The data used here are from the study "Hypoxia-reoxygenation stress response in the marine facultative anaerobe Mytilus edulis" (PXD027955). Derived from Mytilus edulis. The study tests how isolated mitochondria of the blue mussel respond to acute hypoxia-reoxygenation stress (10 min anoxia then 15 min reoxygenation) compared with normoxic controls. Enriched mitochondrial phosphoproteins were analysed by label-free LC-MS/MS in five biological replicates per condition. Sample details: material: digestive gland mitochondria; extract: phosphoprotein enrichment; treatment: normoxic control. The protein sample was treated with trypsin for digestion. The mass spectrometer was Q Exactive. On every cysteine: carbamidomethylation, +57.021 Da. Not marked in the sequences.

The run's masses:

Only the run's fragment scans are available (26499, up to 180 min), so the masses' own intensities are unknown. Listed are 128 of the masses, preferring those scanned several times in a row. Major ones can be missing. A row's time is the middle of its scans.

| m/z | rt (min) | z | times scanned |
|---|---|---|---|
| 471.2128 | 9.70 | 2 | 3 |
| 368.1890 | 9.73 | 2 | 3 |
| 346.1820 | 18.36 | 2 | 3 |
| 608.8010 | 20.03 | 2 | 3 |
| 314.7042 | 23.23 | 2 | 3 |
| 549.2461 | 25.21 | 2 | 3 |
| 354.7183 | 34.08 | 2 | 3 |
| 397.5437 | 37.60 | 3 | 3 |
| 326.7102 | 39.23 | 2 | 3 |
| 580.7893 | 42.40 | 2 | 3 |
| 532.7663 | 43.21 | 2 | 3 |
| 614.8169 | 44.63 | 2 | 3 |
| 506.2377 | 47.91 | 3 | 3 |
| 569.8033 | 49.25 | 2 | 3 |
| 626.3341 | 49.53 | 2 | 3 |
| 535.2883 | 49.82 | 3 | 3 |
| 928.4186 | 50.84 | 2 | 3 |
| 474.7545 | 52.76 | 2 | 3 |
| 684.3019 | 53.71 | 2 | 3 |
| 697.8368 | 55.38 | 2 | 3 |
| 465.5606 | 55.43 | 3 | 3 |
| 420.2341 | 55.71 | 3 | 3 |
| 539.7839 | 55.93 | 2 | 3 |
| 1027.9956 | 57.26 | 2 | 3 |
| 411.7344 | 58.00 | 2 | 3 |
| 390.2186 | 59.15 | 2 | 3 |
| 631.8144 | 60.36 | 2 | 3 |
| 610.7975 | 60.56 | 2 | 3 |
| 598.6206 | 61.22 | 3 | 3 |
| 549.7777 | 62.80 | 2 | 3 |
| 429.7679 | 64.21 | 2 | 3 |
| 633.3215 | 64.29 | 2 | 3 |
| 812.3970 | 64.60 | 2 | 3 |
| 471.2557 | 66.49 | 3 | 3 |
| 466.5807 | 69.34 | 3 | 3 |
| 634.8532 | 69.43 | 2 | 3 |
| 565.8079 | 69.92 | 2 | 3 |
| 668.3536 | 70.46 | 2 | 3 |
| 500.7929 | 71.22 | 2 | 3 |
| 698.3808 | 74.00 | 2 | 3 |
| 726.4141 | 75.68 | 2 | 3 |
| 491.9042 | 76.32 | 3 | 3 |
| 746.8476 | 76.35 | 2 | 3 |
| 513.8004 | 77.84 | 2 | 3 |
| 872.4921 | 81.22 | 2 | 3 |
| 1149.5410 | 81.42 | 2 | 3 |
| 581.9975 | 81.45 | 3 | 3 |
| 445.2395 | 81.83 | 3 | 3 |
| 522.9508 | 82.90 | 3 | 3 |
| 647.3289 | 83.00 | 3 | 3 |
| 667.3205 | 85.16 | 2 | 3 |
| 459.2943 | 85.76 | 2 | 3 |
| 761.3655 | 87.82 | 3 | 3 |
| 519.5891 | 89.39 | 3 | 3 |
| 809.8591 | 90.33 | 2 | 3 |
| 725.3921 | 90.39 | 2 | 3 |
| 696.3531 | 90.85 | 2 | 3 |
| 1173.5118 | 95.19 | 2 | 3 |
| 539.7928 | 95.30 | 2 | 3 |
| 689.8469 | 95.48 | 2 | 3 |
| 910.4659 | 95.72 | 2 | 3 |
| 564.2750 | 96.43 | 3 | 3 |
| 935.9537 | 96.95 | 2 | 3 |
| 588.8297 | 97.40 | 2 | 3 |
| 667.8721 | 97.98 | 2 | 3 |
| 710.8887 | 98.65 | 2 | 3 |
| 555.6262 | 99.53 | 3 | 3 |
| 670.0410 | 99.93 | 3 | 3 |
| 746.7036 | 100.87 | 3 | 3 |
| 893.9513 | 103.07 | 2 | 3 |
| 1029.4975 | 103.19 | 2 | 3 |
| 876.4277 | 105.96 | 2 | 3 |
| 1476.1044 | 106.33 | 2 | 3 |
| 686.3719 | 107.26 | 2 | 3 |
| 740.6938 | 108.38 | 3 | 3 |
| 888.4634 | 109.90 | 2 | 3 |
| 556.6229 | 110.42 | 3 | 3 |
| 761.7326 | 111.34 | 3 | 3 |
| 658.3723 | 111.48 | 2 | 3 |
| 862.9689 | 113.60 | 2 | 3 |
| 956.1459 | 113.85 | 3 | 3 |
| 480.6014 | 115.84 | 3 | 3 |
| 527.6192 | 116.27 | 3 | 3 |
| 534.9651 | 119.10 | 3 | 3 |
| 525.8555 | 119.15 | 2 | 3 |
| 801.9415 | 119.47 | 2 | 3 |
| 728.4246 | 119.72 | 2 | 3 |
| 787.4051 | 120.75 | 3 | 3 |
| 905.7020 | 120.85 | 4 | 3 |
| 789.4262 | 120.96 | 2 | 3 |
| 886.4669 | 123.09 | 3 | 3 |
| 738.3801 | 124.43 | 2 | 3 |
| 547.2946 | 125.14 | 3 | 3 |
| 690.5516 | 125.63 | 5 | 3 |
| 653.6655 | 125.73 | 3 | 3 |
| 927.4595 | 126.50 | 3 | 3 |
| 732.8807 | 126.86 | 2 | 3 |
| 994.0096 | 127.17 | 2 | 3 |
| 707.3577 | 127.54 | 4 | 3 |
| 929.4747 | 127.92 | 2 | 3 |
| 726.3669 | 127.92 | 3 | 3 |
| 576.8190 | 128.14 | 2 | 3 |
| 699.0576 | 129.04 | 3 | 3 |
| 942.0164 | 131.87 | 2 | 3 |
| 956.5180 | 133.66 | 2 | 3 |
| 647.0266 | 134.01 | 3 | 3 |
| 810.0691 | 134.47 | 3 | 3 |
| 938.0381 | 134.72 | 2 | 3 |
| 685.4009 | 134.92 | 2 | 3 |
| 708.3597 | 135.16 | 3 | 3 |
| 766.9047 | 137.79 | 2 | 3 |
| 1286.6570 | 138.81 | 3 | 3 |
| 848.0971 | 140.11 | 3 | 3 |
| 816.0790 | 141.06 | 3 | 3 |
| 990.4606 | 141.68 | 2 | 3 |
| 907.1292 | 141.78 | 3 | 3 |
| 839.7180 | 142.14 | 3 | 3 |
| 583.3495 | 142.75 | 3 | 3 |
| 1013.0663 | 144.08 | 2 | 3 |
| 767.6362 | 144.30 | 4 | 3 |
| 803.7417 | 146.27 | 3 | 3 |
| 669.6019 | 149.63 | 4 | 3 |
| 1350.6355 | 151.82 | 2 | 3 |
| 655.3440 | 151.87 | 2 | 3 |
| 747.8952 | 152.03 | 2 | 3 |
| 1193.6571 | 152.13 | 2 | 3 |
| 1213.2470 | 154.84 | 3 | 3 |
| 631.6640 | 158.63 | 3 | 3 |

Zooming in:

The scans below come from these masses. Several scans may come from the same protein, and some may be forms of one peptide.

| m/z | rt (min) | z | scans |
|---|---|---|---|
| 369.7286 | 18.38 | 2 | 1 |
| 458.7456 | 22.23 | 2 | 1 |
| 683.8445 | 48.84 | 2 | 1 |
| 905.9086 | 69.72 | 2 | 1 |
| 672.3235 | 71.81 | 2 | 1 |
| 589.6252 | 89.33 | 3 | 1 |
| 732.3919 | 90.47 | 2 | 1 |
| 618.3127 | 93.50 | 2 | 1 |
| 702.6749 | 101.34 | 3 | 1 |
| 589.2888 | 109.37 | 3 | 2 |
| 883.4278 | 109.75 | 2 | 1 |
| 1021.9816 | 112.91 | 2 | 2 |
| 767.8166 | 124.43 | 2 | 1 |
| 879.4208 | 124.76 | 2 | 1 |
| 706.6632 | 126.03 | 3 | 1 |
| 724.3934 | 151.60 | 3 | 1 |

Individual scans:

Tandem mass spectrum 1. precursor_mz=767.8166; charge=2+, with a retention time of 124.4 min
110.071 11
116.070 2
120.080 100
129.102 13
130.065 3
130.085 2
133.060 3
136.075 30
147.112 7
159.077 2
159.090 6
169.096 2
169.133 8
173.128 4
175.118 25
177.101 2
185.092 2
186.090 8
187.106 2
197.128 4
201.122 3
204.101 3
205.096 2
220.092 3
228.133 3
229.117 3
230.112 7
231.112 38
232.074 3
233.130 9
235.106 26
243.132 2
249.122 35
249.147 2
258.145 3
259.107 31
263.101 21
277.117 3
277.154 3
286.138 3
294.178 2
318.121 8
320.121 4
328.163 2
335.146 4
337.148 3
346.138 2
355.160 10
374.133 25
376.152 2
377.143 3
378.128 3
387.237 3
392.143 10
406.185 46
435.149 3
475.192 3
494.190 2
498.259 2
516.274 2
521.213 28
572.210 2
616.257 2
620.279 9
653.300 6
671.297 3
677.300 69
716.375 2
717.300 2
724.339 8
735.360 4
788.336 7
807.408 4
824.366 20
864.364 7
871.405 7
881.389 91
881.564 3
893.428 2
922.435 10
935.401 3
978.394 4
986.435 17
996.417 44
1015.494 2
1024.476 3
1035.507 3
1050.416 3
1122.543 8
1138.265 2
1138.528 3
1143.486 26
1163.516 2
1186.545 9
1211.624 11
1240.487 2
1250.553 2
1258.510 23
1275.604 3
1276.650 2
Peak annotations: {"175.118": "y1", "335.146": "y2", "406.185": "y3", "521.213": "y4", "620.279": "y5", "677.300": "y6", "824.366": "y7", "881.389": "y8", "996.417": "y9", "1143.486": "y10", "1258.510": "y11", "277.117": "b2", "392.143": "b3", "318.121": "y2-NH3", "864.364": "y8-NH3", "259.107": "b2-H2O", "374.133": "b3-H2O", "249.122": "a2", "177.101": "int(GF-CO)", "205.096": "int(GF)", "232.074": "int(AC)", "235.106": "int(FD-CO)", "263.101": "int(FD)", "286.138": "int(VDA)", "320.121": "int(FDG)", "377.143": "int(DGFG)", "378.128": "int(DFD)", "435.149": "int(DFDG)", "120.080": "F immonium"}
Best candidate: EFDFDGFGVDACR, 99%
Source protein: CAPNN (MEDL_14116, A0A8S3QR75)

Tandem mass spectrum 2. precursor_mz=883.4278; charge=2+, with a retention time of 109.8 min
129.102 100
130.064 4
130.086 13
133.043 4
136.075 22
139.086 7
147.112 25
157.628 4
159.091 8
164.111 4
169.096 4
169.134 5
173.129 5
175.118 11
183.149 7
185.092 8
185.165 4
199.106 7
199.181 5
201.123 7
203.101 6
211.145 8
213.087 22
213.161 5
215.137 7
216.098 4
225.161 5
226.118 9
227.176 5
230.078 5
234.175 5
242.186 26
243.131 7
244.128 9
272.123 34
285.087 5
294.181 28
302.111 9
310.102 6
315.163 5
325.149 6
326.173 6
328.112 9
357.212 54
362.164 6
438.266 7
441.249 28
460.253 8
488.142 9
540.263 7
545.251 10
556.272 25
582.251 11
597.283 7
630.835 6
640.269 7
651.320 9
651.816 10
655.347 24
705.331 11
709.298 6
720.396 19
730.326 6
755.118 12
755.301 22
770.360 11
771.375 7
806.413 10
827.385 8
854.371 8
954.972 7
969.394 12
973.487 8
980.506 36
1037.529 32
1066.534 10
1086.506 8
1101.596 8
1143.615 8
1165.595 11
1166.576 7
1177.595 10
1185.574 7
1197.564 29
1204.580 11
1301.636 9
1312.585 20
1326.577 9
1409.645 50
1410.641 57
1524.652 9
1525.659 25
Peak annotations: {"147.112": "y1", "294.181": "y2", "441.249": "y3", "556.272": "y4", "655.347": "y5", "770.360": "y6", "980.506": "y8", "1037.529": "y9", "1197.564": "y10", "1312.585": "y11", "1409.645": "y12", "705.331": "y12²⁺", "1524.652": "y13", "242.186": "b2", "357.212": "b3", "129.102": "y1-H2O", "130.086": "y1-NH3", "225.161": "b2-NH3", "597.283": "b11-NH3²⁺", "328.112": "int(DPD)", "488.142": "int(DPDC)", "540.263": "int(PLDVD)", "133.043": "C(cam) immonium", "1410.641": "y12 iso1"}
Best candidate: LKDPDCGPLDVDFFK, 99%
Source protein: CAPNN (MEDL_14116, A0A8S3QR75)

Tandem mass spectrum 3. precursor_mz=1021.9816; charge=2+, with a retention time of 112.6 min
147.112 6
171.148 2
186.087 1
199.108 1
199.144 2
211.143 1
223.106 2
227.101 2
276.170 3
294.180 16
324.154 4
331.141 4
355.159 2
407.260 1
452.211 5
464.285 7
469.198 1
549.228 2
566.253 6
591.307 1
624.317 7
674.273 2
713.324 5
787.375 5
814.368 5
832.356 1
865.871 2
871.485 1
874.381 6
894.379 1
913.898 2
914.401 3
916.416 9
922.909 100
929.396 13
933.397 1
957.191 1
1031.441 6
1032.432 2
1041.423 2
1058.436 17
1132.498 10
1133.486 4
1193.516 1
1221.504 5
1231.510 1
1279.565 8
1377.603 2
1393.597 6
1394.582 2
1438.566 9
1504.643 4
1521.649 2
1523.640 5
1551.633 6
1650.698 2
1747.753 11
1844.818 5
Peak annotations: {"147.112": "y1", "294.180": "y2", "407.260": "y3", "464.285": "y4", "624.317": "y5", "787.375": "y6", "916.416": "y7", "1031.441": "y8", "1132.498": "y9", "1279.565": "y10", "1393.597": "y11", "1521.649": "y12", "1650.698": "y13", "1747.753": "y14", "874.381": "y14²⁺", "1844.818": "y15", "922.909": "y15²⁺", "199.144": "b2", "276.170": "y2-H2O", "1504.643": "y12-NH3", "865.871": "y14-NH3²⁺", "913.898": "y15-H2O²⁺", "914.401": "y15-NH3²⁺", "171.148": "a2", "199.108": "int(PE-CO)", "227.101": "int(PE)", "324.154": "int(PPE)", "331.141": "int(CGL)", "355.159": "int(PEQ)", "452.211": "int(PPEQ)", "566.253": "int(PPEQN)", "713.324": "int(PPEQNF)"}
Best candidate: VVPPEQNFTDEYCGLFK, 99%
Source protein: CAPNN (MEDL_14116, A0A8S3QR75)

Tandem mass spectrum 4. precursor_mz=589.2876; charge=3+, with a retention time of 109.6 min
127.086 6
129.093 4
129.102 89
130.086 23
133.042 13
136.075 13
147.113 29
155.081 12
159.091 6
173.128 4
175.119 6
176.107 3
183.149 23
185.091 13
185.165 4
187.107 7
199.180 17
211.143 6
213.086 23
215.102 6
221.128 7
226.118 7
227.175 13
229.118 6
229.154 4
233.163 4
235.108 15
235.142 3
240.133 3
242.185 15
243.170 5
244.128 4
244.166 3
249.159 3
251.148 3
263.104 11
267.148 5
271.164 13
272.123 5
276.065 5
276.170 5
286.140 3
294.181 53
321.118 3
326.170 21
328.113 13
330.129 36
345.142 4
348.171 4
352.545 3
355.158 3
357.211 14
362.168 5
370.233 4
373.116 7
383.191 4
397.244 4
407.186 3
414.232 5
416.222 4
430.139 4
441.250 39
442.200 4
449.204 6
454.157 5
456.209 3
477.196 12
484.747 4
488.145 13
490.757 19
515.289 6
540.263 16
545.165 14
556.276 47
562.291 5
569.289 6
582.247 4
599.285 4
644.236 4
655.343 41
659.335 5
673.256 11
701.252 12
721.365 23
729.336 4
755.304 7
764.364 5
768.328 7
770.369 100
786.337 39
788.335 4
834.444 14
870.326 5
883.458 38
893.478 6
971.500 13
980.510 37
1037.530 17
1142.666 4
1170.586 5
Same neutral mass as scan 2, in a different charge state and at about the same time. Recurring here: that scan's y1, y2, y3, y4, y5, y6, y8 and y9.
Peak annotations: {"147.113": "y1", "294.181": "y2", "441.250": "y3", "221.128": "y3²⁺", "556.276": "y4", "655.343": "y5", "770.369": "y6", "883.458": "y7", "980.510": "y8", "490.757": "y8²⁺", "1037.530": "y9", "599.285": "y10²⁺", "242.185": "b2", "357.211": "b3", "569.289": "b5", "729.336": "b6", "786.337": "b7", "442.200": "b8²⁺", "129.102": "y1-H2O", "130.086": "y1-NH3", "276.170": "y2-H2O", "768.328": "b7-H2O", "127.086": "int(GP-CO)", "155.081": "int(GP)", "183.149": "int(PL-CO)", "185.091": "int(DP-CO)", "187.107": "int(DV-CO)", "211.143": "int(PL)", "213.086": "int(DP)", "215.102": "int(DV)", "229.118": "int(LD)", "235.108": "int(DF-CO)", "244.128": "int(KD)", "263.104": "int(DF)", "276.065": "int(DC)", "326.170": "int(PLD)", "328.113": "int(DPD)", "330.129": "int(DVD)", "362.168": "int(VDF)", "373.116": "int(PDC)", "383.191": "int(GPLD)", "430.139": "int(PDCG)", "456.209": "int(KDPD)", "477.196": "int(DVDF)", "488.145": "int(DPDC)", "540.263": "int(PLDVD)", "133.042": "C(cam) immonium"}
Best candidate: LKDPDCGPLDVDFFK, 99%
Source protein: CAPNN (MEDL_14116, A0A8S3QR75)

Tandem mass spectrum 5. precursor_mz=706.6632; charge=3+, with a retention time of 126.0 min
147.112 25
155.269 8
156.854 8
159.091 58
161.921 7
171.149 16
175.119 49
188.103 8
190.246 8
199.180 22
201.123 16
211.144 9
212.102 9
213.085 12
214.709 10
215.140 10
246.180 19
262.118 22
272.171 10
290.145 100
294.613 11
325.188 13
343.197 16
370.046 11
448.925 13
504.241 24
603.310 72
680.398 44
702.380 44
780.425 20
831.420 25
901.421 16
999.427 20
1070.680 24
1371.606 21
Peak annotations: {"175.119": "y1", "290.145": "y2", "504.241": "y4", "603.310": "y5", "702.380": "y6", "831.420": "y7", "262.118": "b2", "999.427": "b8", "159.091": "W immonium"}
Best candidate: FNIWHEGDWTEVVVDDR with an M+1 precursor, 99%
Source protein: CAPNN (MEDL_14116, A0A8S3QR75)

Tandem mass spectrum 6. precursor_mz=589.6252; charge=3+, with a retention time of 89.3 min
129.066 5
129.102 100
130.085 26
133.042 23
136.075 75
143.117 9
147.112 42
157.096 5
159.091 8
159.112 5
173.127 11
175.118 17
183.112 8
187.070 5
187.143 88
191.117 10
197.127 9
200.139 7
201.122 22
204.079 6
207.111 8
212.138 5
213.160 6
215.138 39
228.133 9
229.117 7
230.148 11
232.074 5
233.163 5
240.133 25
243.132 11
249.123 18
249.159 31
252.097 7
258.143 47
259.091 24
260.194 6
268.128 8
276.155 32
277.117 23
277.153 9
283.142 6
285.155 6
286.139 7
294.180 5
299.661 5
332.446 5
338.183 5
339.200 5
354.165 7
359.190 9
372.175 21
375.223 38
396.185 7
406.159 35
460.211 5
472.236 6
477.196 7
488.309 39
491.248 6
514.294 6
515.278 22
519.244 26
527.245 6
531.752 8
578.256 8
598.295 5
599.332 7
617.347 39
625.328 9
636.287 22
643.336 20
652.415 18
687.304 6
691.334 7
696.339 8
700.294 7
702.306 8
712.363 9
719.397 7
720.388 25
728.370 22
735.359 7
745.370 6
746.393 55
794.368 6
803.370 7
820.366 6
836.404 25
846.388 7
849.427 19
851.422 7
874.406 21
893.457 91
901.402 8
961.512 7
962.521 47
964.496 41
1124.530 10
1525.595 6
Peak annotations: {"147.112": "y1", "276.155": "y2", "375.223": "y3", "488.309": "y4", "617.347": "y5", "746.393": "y6", "893.457": "y7", "964.496": "y8", "1124.530": "y9", "230.148": "b2", "359.190": "b3", "515.278": "b5", "258.143": "b5²⁺", "643.336": "b6", "803.370": "b7", "874.406": "b8", "129.102": "y1-H2O", "130.085": "y1-NH3", "599.332": "y5-H2O", "728.370": "y6-H2O", "212.138": "b2-H2O", "625.328": "b6-H2O", "268.128": "int(EGV-H2O)", "285.155": "int(GVQ)", "286.139": "int(EGV)", "354.165": "int(EEL-H2O)", "372.175": "int(EEL)", "406.159": "int(FEE)", "477.196": "int(AFEE)", "519.244": "int(FEEL)", "133.042": "C(cam) immonium"}
Best candidate: TKEGVQCAFEELVEK, 99%
Source protein: small monomeric GTPase (MEDL_8410, A0A8S3QD62)

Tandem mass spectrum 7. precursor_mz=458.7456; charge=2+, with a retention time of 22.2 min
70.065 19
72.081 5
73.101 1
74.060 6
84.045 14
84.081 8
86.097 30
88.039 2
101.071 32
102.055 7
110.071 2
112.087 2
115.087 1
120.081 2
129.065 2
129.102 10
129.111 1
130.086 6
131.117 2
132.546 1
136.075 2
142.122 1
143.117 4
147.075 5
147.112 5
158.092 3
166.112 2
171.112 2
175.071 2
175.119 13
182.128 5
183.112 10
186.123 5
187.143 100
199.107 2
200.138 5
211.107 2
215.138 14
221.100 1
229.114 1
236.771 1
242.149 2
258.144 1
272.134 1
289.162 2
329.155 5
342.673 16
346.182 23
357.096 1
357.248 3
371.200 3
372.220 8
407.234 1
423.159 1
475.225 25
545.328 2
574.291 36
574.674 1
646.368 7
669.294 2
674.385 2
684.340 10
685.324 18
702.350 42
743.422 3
Peak annotations: {"175.119": "y1", "289.162": "y2", "346.182": "y3", "475.225": "y4", "574.291": "y5", "702.350": "y6", "215.138": "b2", "158.092": "y1-NH3", "272.134": "y2-NH3", "329.155": "y3-NH3", "684.340": "y6-H2O", "685.324": "y6-NH3", "342.673": "y6-H2O²⁺", "74.060": "a1", "187.143": "a2", "242.149": "int(LQ)", "72.081": "V immonium", "84.045": "E-H2O immonium", "86.097": "L/I immonium", "101.071": "Q immonium", "102.055": "E immonium", "112.087": "R-NH3 immonium"}
Best candidate: TLQVEGNR, 99%
Source protein: small monomeric GTPase (MEDL_8410, A0A8S3QD62)

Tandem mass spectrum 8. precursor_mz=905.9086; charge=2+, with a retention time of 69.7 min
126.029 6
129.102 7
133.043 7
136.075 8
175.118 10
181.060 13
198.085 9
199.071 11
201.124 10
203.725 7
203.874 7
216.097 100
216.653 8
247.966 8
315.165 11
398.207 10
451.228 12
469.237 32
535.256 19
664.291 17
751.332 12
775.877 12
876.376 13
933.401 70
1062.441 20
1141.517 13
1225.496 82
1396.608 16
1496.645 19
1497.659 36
Peak annotations: {"535.256": "y4", "664.291": "y5", "876.376": "y7", "933.401": "y8", "1062.441": "y9", "1225.496": "y10", "1496.645": "y13", "216.097": "b2", "315.165": "b3", "129.102": "y1-H2O", "198.085": "b2-H2O", "199.071": "b2-NH3", "398.207": "b4-H2O", "469.237": "b5-H2O", "201.124": "int(VT)", "133.043": "C(cam) immonium", "136.075": "Y immonium"}
Best candidate: SQVTAVYEGPDECDIK, 99%
Source protein: AKAP1 (MEDL_43658, A0A8S3TAB0)

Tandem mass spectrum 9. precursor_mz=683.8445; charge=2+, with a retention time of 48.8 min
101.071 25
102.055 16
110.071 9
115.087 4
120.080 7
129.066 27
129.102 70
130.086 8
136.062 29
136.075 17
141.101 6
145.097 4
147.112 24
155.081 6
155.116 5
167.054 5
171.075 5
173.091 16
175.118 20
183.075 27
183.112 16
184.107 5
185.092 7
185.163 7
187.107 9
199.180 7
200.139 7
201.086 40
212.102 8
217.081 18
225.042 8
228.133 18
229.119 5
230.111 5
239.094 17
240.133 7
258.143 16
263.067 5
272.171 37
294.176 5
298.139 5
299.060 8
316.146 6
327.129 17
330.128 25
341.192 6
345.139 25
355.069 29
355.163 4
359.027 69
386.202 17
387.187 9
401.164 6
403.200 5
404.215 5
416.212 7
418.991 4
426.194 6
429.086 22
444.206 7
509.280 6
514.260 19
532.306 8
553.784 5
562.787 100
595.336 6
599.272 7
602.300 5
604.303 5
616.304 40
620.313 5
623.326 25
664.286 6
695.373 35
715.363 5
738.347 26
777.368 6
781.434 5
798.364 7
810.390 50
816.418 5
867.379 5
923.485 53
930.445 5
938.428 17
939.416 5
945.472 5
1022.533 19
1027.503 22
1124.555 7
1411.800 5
Peak annotations: {"147.112": "y1", "404.215": "y3", "532.306": "y4", "695.373": "y5", "810.390": "y6", "923.485": "y7", "1022.533": "y8", "129.066": "b2", "230.111": "b3", "345.139": "b4", "444.206": "b5", "129.102": "y1-H2O", "130.086": "y1-NH3", "258.143": "y2-H2O", "386.202": "y3-H2O", "387.187": "y3-NH3", "212.102": "b3-H2O", "327.129": "b4-H2O", "426.194": "b5-H2O", "945.472": "b9-H2O", "101.071": "a2", "416.212": "a5", "298.139": "int(TDV-H2O)", "316.146": "int(TDV)", "102.055": "E immonium", "136.075": "Y immonium"}
Best candidate: GATDVIDYKQEK, 99%
Source protein: Quinone oxidoreductase-like protein 2,Quinone oxidoreductase-like protein 2 homolog (MEDL_8700, A0A8S3QGF2)

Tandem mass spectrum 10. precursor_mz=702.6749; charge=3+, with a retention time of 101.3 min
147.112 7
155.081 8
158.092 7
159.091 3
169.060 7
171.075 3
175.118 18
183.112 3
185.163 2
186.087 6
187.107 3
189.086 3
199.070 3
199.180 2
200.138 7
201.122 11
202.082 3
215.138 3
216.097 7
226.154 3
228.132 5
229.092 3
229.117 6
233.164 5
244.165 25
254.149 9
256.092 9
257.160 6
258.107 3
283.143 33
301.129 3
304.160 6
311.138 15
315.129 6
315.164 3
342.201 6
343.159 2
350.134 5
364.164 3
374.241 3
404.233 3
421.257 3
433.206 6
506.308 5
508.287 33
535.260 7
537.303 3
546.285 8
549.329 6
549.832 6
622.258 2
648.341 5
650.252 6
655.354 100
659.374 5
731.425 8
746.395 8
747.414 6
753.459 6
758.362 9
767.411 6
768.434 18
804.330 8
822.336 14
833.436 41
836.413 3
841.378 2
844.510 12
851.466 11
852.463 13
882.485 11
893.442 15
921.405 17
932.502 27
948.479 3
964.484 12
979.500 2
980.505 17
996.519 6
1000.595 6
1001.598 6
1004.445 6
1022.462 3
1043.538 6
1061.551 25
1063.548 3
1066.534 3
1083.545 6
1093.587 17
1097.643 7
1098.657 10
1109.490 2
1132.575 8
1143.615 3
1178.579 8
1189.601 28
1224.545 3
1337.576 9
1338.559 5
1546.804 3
Peak annotations: {"175.118": "y1", "421.257": "y3", "508.287": "y4", "655.354": "y5", "768.434": "y6", "882.485": "y7", "996.519": "y8", "1083.545": "y9", "350.134": "b3", "650.252": "b5", "822.336": "b7", "921.405": "b8", "1022.462": "b9", "1109.490": "b10", "1337.576": "b12", "158.092": "y1-NH3", "257.160": "y2-NH3", "404.233": "y3-NH3", "979.500": "y8-NH3", "1066.534": "y9-NH3", "804.330": "b7-H2O", "1004.445": "b9-H2O", "622.258": "a5", "980.505": "y8-NH3 iso1"}
Best candidate: YGEYHTAVTSNNIFSFVR with an M+1 precursor, 99%
Source protein: SLC3A1 (MEDL_23333, A0A8S3RII7)

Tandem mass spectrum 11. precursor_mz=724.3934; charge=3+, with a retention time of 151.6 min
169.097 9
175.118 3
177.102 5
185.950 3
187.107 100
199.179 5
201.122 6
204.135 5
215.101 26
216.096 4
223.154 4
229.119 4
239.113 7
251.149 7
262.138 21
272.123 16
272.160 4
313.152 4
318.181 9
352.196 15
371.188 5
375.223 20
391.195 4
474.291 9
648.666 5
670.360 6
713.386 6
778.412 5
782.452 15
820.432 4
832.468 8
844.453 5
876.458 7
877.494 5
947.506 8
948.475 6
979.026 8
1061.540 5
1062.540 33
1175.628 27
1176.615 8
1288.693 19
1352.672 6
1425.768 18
Peak annotations: {"262.138": "y2", "375.223": "y3", "474.291": "y4", "832.468": "y8", "947.506": "y9", "1062.540": "y10", "1175.628": "y11", "1288.693": "y12", "1425.768": "y13", "713.386": "y13²⁺", "979.026": "y18²⁺", "215.101": "b2", "272.123": "b3", "670.360": "b12²⁺", "187.107": "a2", "201.122": "int(ID-CO)", "223.154": "int(HL-CO)", "229.119": "int(ID)", "239.113": "int(TH)", "251.149": "int(HL)", "318.181": "int(GFL)", "352.196": "int(LTH)"}
Best candidate: DVGFLLTHLIDDGSTLVLDK, 99%
Source protein: Histidine N-acetyltransferase C-terminal domain-containing protein (MEDL_37323, A0A8S3SWL1)

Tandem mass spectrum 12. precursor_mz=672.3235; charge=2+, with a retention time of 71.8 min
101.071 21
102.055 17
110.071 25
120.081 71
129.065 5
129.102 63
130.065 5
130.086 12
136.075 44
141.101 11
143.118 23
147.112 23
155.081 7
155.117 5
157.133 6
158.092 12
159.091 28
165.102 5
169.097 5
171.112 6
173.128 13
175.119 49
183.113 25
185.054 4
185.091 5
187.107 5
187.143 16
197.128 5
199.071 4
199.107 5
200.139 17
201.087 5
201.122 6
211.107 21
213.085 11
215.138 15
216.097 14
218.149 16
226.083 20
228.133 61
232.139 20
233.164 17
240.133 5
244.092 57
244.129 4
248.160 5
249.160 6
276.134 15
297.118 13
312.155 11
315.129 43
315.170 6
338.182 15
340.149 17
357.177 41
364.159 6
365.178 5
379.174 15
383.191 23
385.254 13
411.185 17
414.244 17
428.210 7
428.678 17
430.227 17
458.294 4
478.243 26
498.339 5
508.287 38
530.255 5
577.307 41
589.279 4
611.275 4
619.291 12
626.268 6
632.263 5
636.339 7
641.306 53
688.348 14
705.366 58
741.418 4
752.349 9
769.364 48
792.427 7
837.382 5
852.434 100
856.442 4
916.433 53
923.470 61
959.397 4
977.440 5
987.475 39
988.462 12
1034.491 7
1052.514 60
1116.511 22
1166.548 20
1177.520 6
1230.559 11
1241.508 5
Peak annotations: {"175.119": "y1", "232.139": "y2", "379.174": "y3", "478.243": "y4", "641.306": "y5", "769.364": "y6", "916.433": "y7", "987.475": "y8", "1116.511": "y9", "1230.559": "y10", "228.133": "b2", "357.177": "b3", "428.210": "b4", "158.092": "y1-NH3", "414.244": "y4-CH4SO", "577.307": "y5-CH4SO", "705.366": "y6-CH4SO", "852.434": "y7-CH4SO", "923.470": "y8-CH4SO", "1052.514": "y9-CH4SO", "1166.548": "y10-CH4SO", "211.107": "b2-NH3", "340.149": "b3-NH3", "411.185": "b4-NH3", "200.139": "a2", "297.118": "int(NEA-H2O)", "315.129": "int(NEA)", "101.071": "Q immonium", "102.055": "E immonium", "120.081": "F immonium", "136.075": "Y immonium"}
Best candidate: INEAFQYVM(+15.99)GR, 99%
Source protein: Quinone oxidoreductase-like protein 2,Quinone oxidoreductase-like protein 2 homolog (MEDL_8700, A0A8S3QGF2)

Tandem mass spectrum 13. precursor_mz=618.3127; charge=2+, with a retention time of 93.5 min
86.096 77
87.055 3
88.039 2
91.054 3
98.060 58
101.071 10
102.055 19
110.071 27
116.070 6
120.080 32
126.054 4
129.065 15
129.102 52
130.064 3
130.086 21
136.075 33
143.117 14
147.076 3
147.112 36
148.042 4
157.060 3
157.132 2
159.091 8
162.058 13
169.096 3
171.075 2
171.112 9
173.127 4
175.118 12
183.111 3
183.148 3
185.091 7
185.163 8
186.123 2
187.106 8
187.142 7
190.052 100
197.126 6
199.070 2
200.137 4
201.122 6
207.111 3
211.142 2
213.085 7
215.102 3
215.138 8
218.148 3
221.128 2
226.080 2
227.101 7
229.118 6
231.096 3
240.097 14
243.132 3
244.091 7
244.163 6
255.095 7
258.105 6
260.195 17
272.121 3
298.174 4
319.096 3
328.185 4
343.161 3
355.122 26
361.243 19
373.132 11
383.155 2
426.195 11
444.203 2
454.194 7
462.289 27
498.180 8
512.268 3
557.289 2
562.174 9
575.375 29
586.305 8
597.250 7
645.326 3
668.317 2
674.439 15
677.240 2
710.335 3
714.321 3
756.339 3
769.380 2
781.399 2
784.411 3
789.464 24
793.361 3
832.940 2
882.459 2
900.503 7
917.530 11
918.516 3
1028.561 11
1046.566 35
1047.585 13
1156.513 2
Peak annotations: {"147.112": "y1", "260.195": "y2", "361.243": "y3", "462.289": "y4", "575.375": "y5", "674.439": "y6", "789.464": "y7", "917.530": "y8", "1046.566": "y9", "190.052": "b1", "319.096": "b2", "562.174": "b4", "129.102": "y1-H2O", "130.086": "y1-NH3", "900.503": "y8-NH3", "1028.561": "y9-H2O", "255.095": "b2-CH4SO", "383.155": "b3-CH4SO", "498.180": "b4-CH4SO", "597.250": "b5-CH4SO", "710.335": "b6-CH4SO", "162.058": "a1", "187.106": "int(DV-CO)", "187.142": "int(LT-CO)", "197.126": "int(LT-H2O)", "215.102": "int(DV)", "215.138": "int(LT)", "240.097": "int(EQ-H2O)", "244.091": "int(QD)", "258.105": "int(EQ)", "328.185": "int(DVL)", "343.161": "int(QDV)", "355.122": "int(EQD-H2O)", "373.132": "int(EQD)", "86.096": "L/I immonium", "88.039": "D immonium", "101.071": "Q immonium", "102.055": "E immonium"}
Best candidate: (+42.01)-M(+15.99)EQDVLTTLK, 99%
Source protein: small monomeric GTPase (MEDL_8410, A0A8S3QD62)

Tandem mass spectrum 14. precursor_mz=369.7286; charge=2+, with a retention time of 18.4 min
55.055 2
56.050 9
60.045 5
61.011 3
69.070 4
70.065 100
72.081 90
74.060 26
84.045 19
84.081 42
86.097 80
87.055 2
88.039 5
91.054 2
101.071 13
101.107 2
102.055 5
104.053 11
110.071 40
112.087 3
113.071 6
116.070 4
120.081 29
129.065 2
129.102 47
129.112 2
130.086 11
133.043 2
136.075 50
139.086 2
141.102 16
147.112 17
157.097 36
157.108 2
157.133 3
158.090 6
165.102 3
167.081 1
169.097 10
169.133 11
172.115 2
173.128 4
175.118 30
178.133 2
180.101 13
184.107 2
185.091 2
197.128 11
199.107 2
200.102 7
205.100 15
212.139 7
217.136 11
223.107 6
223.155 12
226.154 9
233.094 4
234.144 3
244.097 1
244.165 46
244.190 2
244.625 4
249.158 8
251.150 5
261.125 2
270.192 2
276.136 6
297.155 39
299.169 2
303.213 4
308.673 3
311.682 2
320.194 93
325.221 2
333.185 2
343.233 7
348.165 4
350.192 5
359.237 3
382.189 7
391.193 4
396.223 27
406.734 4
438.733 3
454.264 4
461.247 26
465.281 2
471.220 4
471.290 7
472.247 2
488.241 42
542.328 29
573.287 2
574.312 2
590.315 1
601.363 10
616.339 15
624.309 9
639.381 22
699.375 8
Peak annotations: {"147.112": "y1", "244.165": "y2", "343.233": "y3", "471.290": "y4", "542.328": "y5", "639.381": "y6", "320.194": "y6²⁺", "197.128": "b2", "396.223": "b4", "129.102": "y1-H2O", "130.086": "y1-NH3", "226.154": "y2-H2O", "325.221": "y3-H2O", "454.264": "y4-NH3", "311.682": "y6-NH3²⁺", "169.133": "a2", "297.155": "int(PAQ)", "299.169": "int(AQV)", "70.065": "P immonium", "72.081": "V immonium", "84.045": "Q-NH3 immonium", "84.081": "K-NH3 immonium", "101.071": "Q immonium", "101.107": "K immonium"}
Best candidate: VPAQVPK, 95%
Source protein: TPTE (MEDL_22176, A0A8S3RMQ2)

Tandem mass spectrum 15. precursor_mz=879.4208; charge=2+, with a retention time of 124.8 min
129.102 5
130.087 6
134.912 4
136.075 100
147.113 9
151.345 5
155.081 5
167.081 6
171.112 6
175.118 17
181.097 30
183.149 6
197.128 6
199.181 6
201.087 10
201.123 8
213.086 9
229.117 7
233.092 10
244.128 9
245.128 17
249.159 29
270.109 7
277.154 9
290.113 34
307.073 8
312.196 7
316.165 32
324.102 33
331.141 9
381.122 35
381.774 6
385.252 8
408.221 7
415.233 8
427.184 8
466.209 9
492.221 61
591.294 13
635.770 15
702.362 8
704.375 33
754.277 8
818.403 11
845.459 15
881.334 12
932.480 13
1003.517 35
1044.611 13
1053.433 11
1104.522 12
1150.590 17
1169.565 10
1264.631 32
Peak annotations: {"147.113": "y1", "492.221": "y4", "591.294": "y5", "704.375": "y6", "932.480": "y8", "1003.517": "y9", "1150.590": "y10", "1264.631": "y11", "324.102": "b2", "381.122": "b3", "129.102": "y1-H2O", "130.087": "y1-NH3", "171.112": "int(GI)", "201.123": "int(DI-CO)", "229.117": "int(DI)", "331.141": "int(CGI)", "136.075": "Y immonium"}
Best candidate: YCGINFADILVCQGK, 99%
Source protein: Quinone oxidoreductase-like protein 2,Quinone oxidoreductase-like protein 2 homolog (MEDL_8700, A0A8S3QGF2)

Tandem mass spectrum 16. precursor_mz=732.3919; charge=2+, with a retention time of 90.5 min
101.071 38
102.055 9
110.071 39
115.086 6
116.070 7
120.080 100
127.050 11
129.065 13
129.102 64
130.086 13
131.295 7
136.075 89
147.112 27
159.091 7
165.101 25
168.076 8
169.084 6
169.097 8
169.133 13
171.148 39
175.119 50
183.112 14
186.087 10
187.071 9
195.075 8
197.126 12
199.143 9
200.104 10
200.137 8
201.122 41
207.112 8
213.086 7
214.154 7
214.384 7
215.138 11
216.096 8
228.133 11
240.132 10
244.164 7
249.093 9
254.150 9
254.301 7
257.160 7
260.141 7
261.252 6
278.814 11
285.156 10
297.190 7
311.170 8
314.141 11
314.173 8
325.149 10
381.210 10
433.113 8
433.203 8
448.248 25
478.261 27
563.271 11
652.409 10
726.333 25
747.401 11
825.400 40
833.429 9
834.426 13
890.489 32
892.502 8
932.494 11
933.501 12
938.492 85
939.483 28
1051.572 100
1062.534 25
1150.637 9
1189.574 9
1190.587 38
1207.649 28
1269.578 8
Peak annotations: {"175.119": "y1", "448.248": "y4", "563.271": "y5", "726.333": "y6", "825.400": "y7", "938.492": "y8", "1051.572": "y9", "1150.637": "y10", "1207.649": "y11", "129.065": "b2", "314.141": "b4", "101.071": "a2", "136.075": "Y immonium"}
Best candidate: GAQGVILVYDVSSR, 90%
Source protein: small monomeric GTPase (MEDL_8410, A0A8S3QD62)

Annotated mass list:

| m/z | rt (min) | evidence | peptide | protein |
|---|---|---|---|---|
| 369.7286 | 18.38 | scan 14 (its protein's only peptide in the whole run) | VPAQVPK | TPTE (A0A8S3RMQ2) (rests on one peptide) |
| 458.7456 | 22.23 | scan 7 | TLQVEGNR | small monomeric GTPase (A0A8S3QD62) |
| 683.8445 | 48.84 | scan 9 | GATDVIDYKQEK | Quinone oxidoreductase-like protein 2,Quinone oxidoreductase-like protein 2 homolog (A0A8S3QGF2) |
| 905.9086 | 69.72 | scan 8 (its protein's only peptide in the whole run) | SQVTAVYEGPDECDIK | AKAP1 (A0A8S3TAB0) (rests on one peptide) |
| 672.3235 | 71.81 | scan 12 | INEAFQYVM(+15.99)GR | Quinone oxidoreductase-like protein 2,Quinone oxidoreductase-like protein 2 homolog (A0A8S3QGF2) |
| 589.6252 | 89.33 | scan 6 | TKEGVQCAFEELVEK | small monomeric GTPase (A0A8S3QD62) |
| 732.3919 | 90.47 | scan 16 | GAQGVILVYDVSSR | small monomeric GTPase (A0A8S3QD62) |
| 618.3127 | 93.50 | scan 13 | (+42.01)-M(+15.99)EQDVLTTLK | small monomeric GTPase (A0A8S3QD62) |
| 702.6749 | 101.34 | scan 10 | YGEYHTAVTSNNIFSFVR with an M+1 precursor | SLC3A1 (A0A8S3RII7) |
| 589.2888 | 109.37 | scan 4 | LKDPDCGPLDVDFFK | CAPNN (A0A8S3QR75) |
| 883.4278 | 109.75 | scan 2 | LKDPDCGPLDVDFFK | CAPNN (A0A8S3QR75) |
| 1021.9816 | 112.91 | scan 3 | VVPPEQNFTDEYCGLFK | CAPNN (A0A8S3QR75) |
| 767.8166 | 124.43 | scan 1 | EFDFDGFGVDACR | CAPNN (A0A8S3QR75) |
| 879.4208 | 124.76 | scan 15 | YCGINFADILVCQGK | Quinone oxidoreductase-like protein 2,Quinone oxidoreductase-like protein 2 homolog (A0A8S3QGF2) |
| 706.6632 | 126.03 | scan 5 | FNIWHEGDWTEVVVDDR with an M+1 precursor | CAPNN (A0A8S3QR75) |
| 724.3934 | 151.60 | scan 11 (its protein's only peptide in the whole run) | DVGFLLTHLIDDGSTLVLDK | Histidine N-acetyltransferase C-terminal domain-containing protein (A0A8S3SWL1) (rests on one peptide) |

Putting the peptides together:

- Scans 1, 2, 3, 4 and 5: 4 peptides of CAPNN (MEDL_14116, A0A8S3QR75). These scans cover residues 39-72, 358-372 and 518-530 of its 653 residues.
- Scans 6, 7, 13 and 16: 4 peptides of small monomeric GTPase (MEDL_8410, A0A8S3QD62). These scans cover residues 1-10, 49-56, 80-93 and 154-168 of its 203 residues.
- Scans 9, 12 and 15: 3 peptides of Quinone oxidoreductase-like protein 2,Quinone oxidoreductase-like protein 2 homolog (MEDL_8700, A0A8S3QGF2). These scans cover residues 55-69, 227-238 and 347-357 of its 374 residues.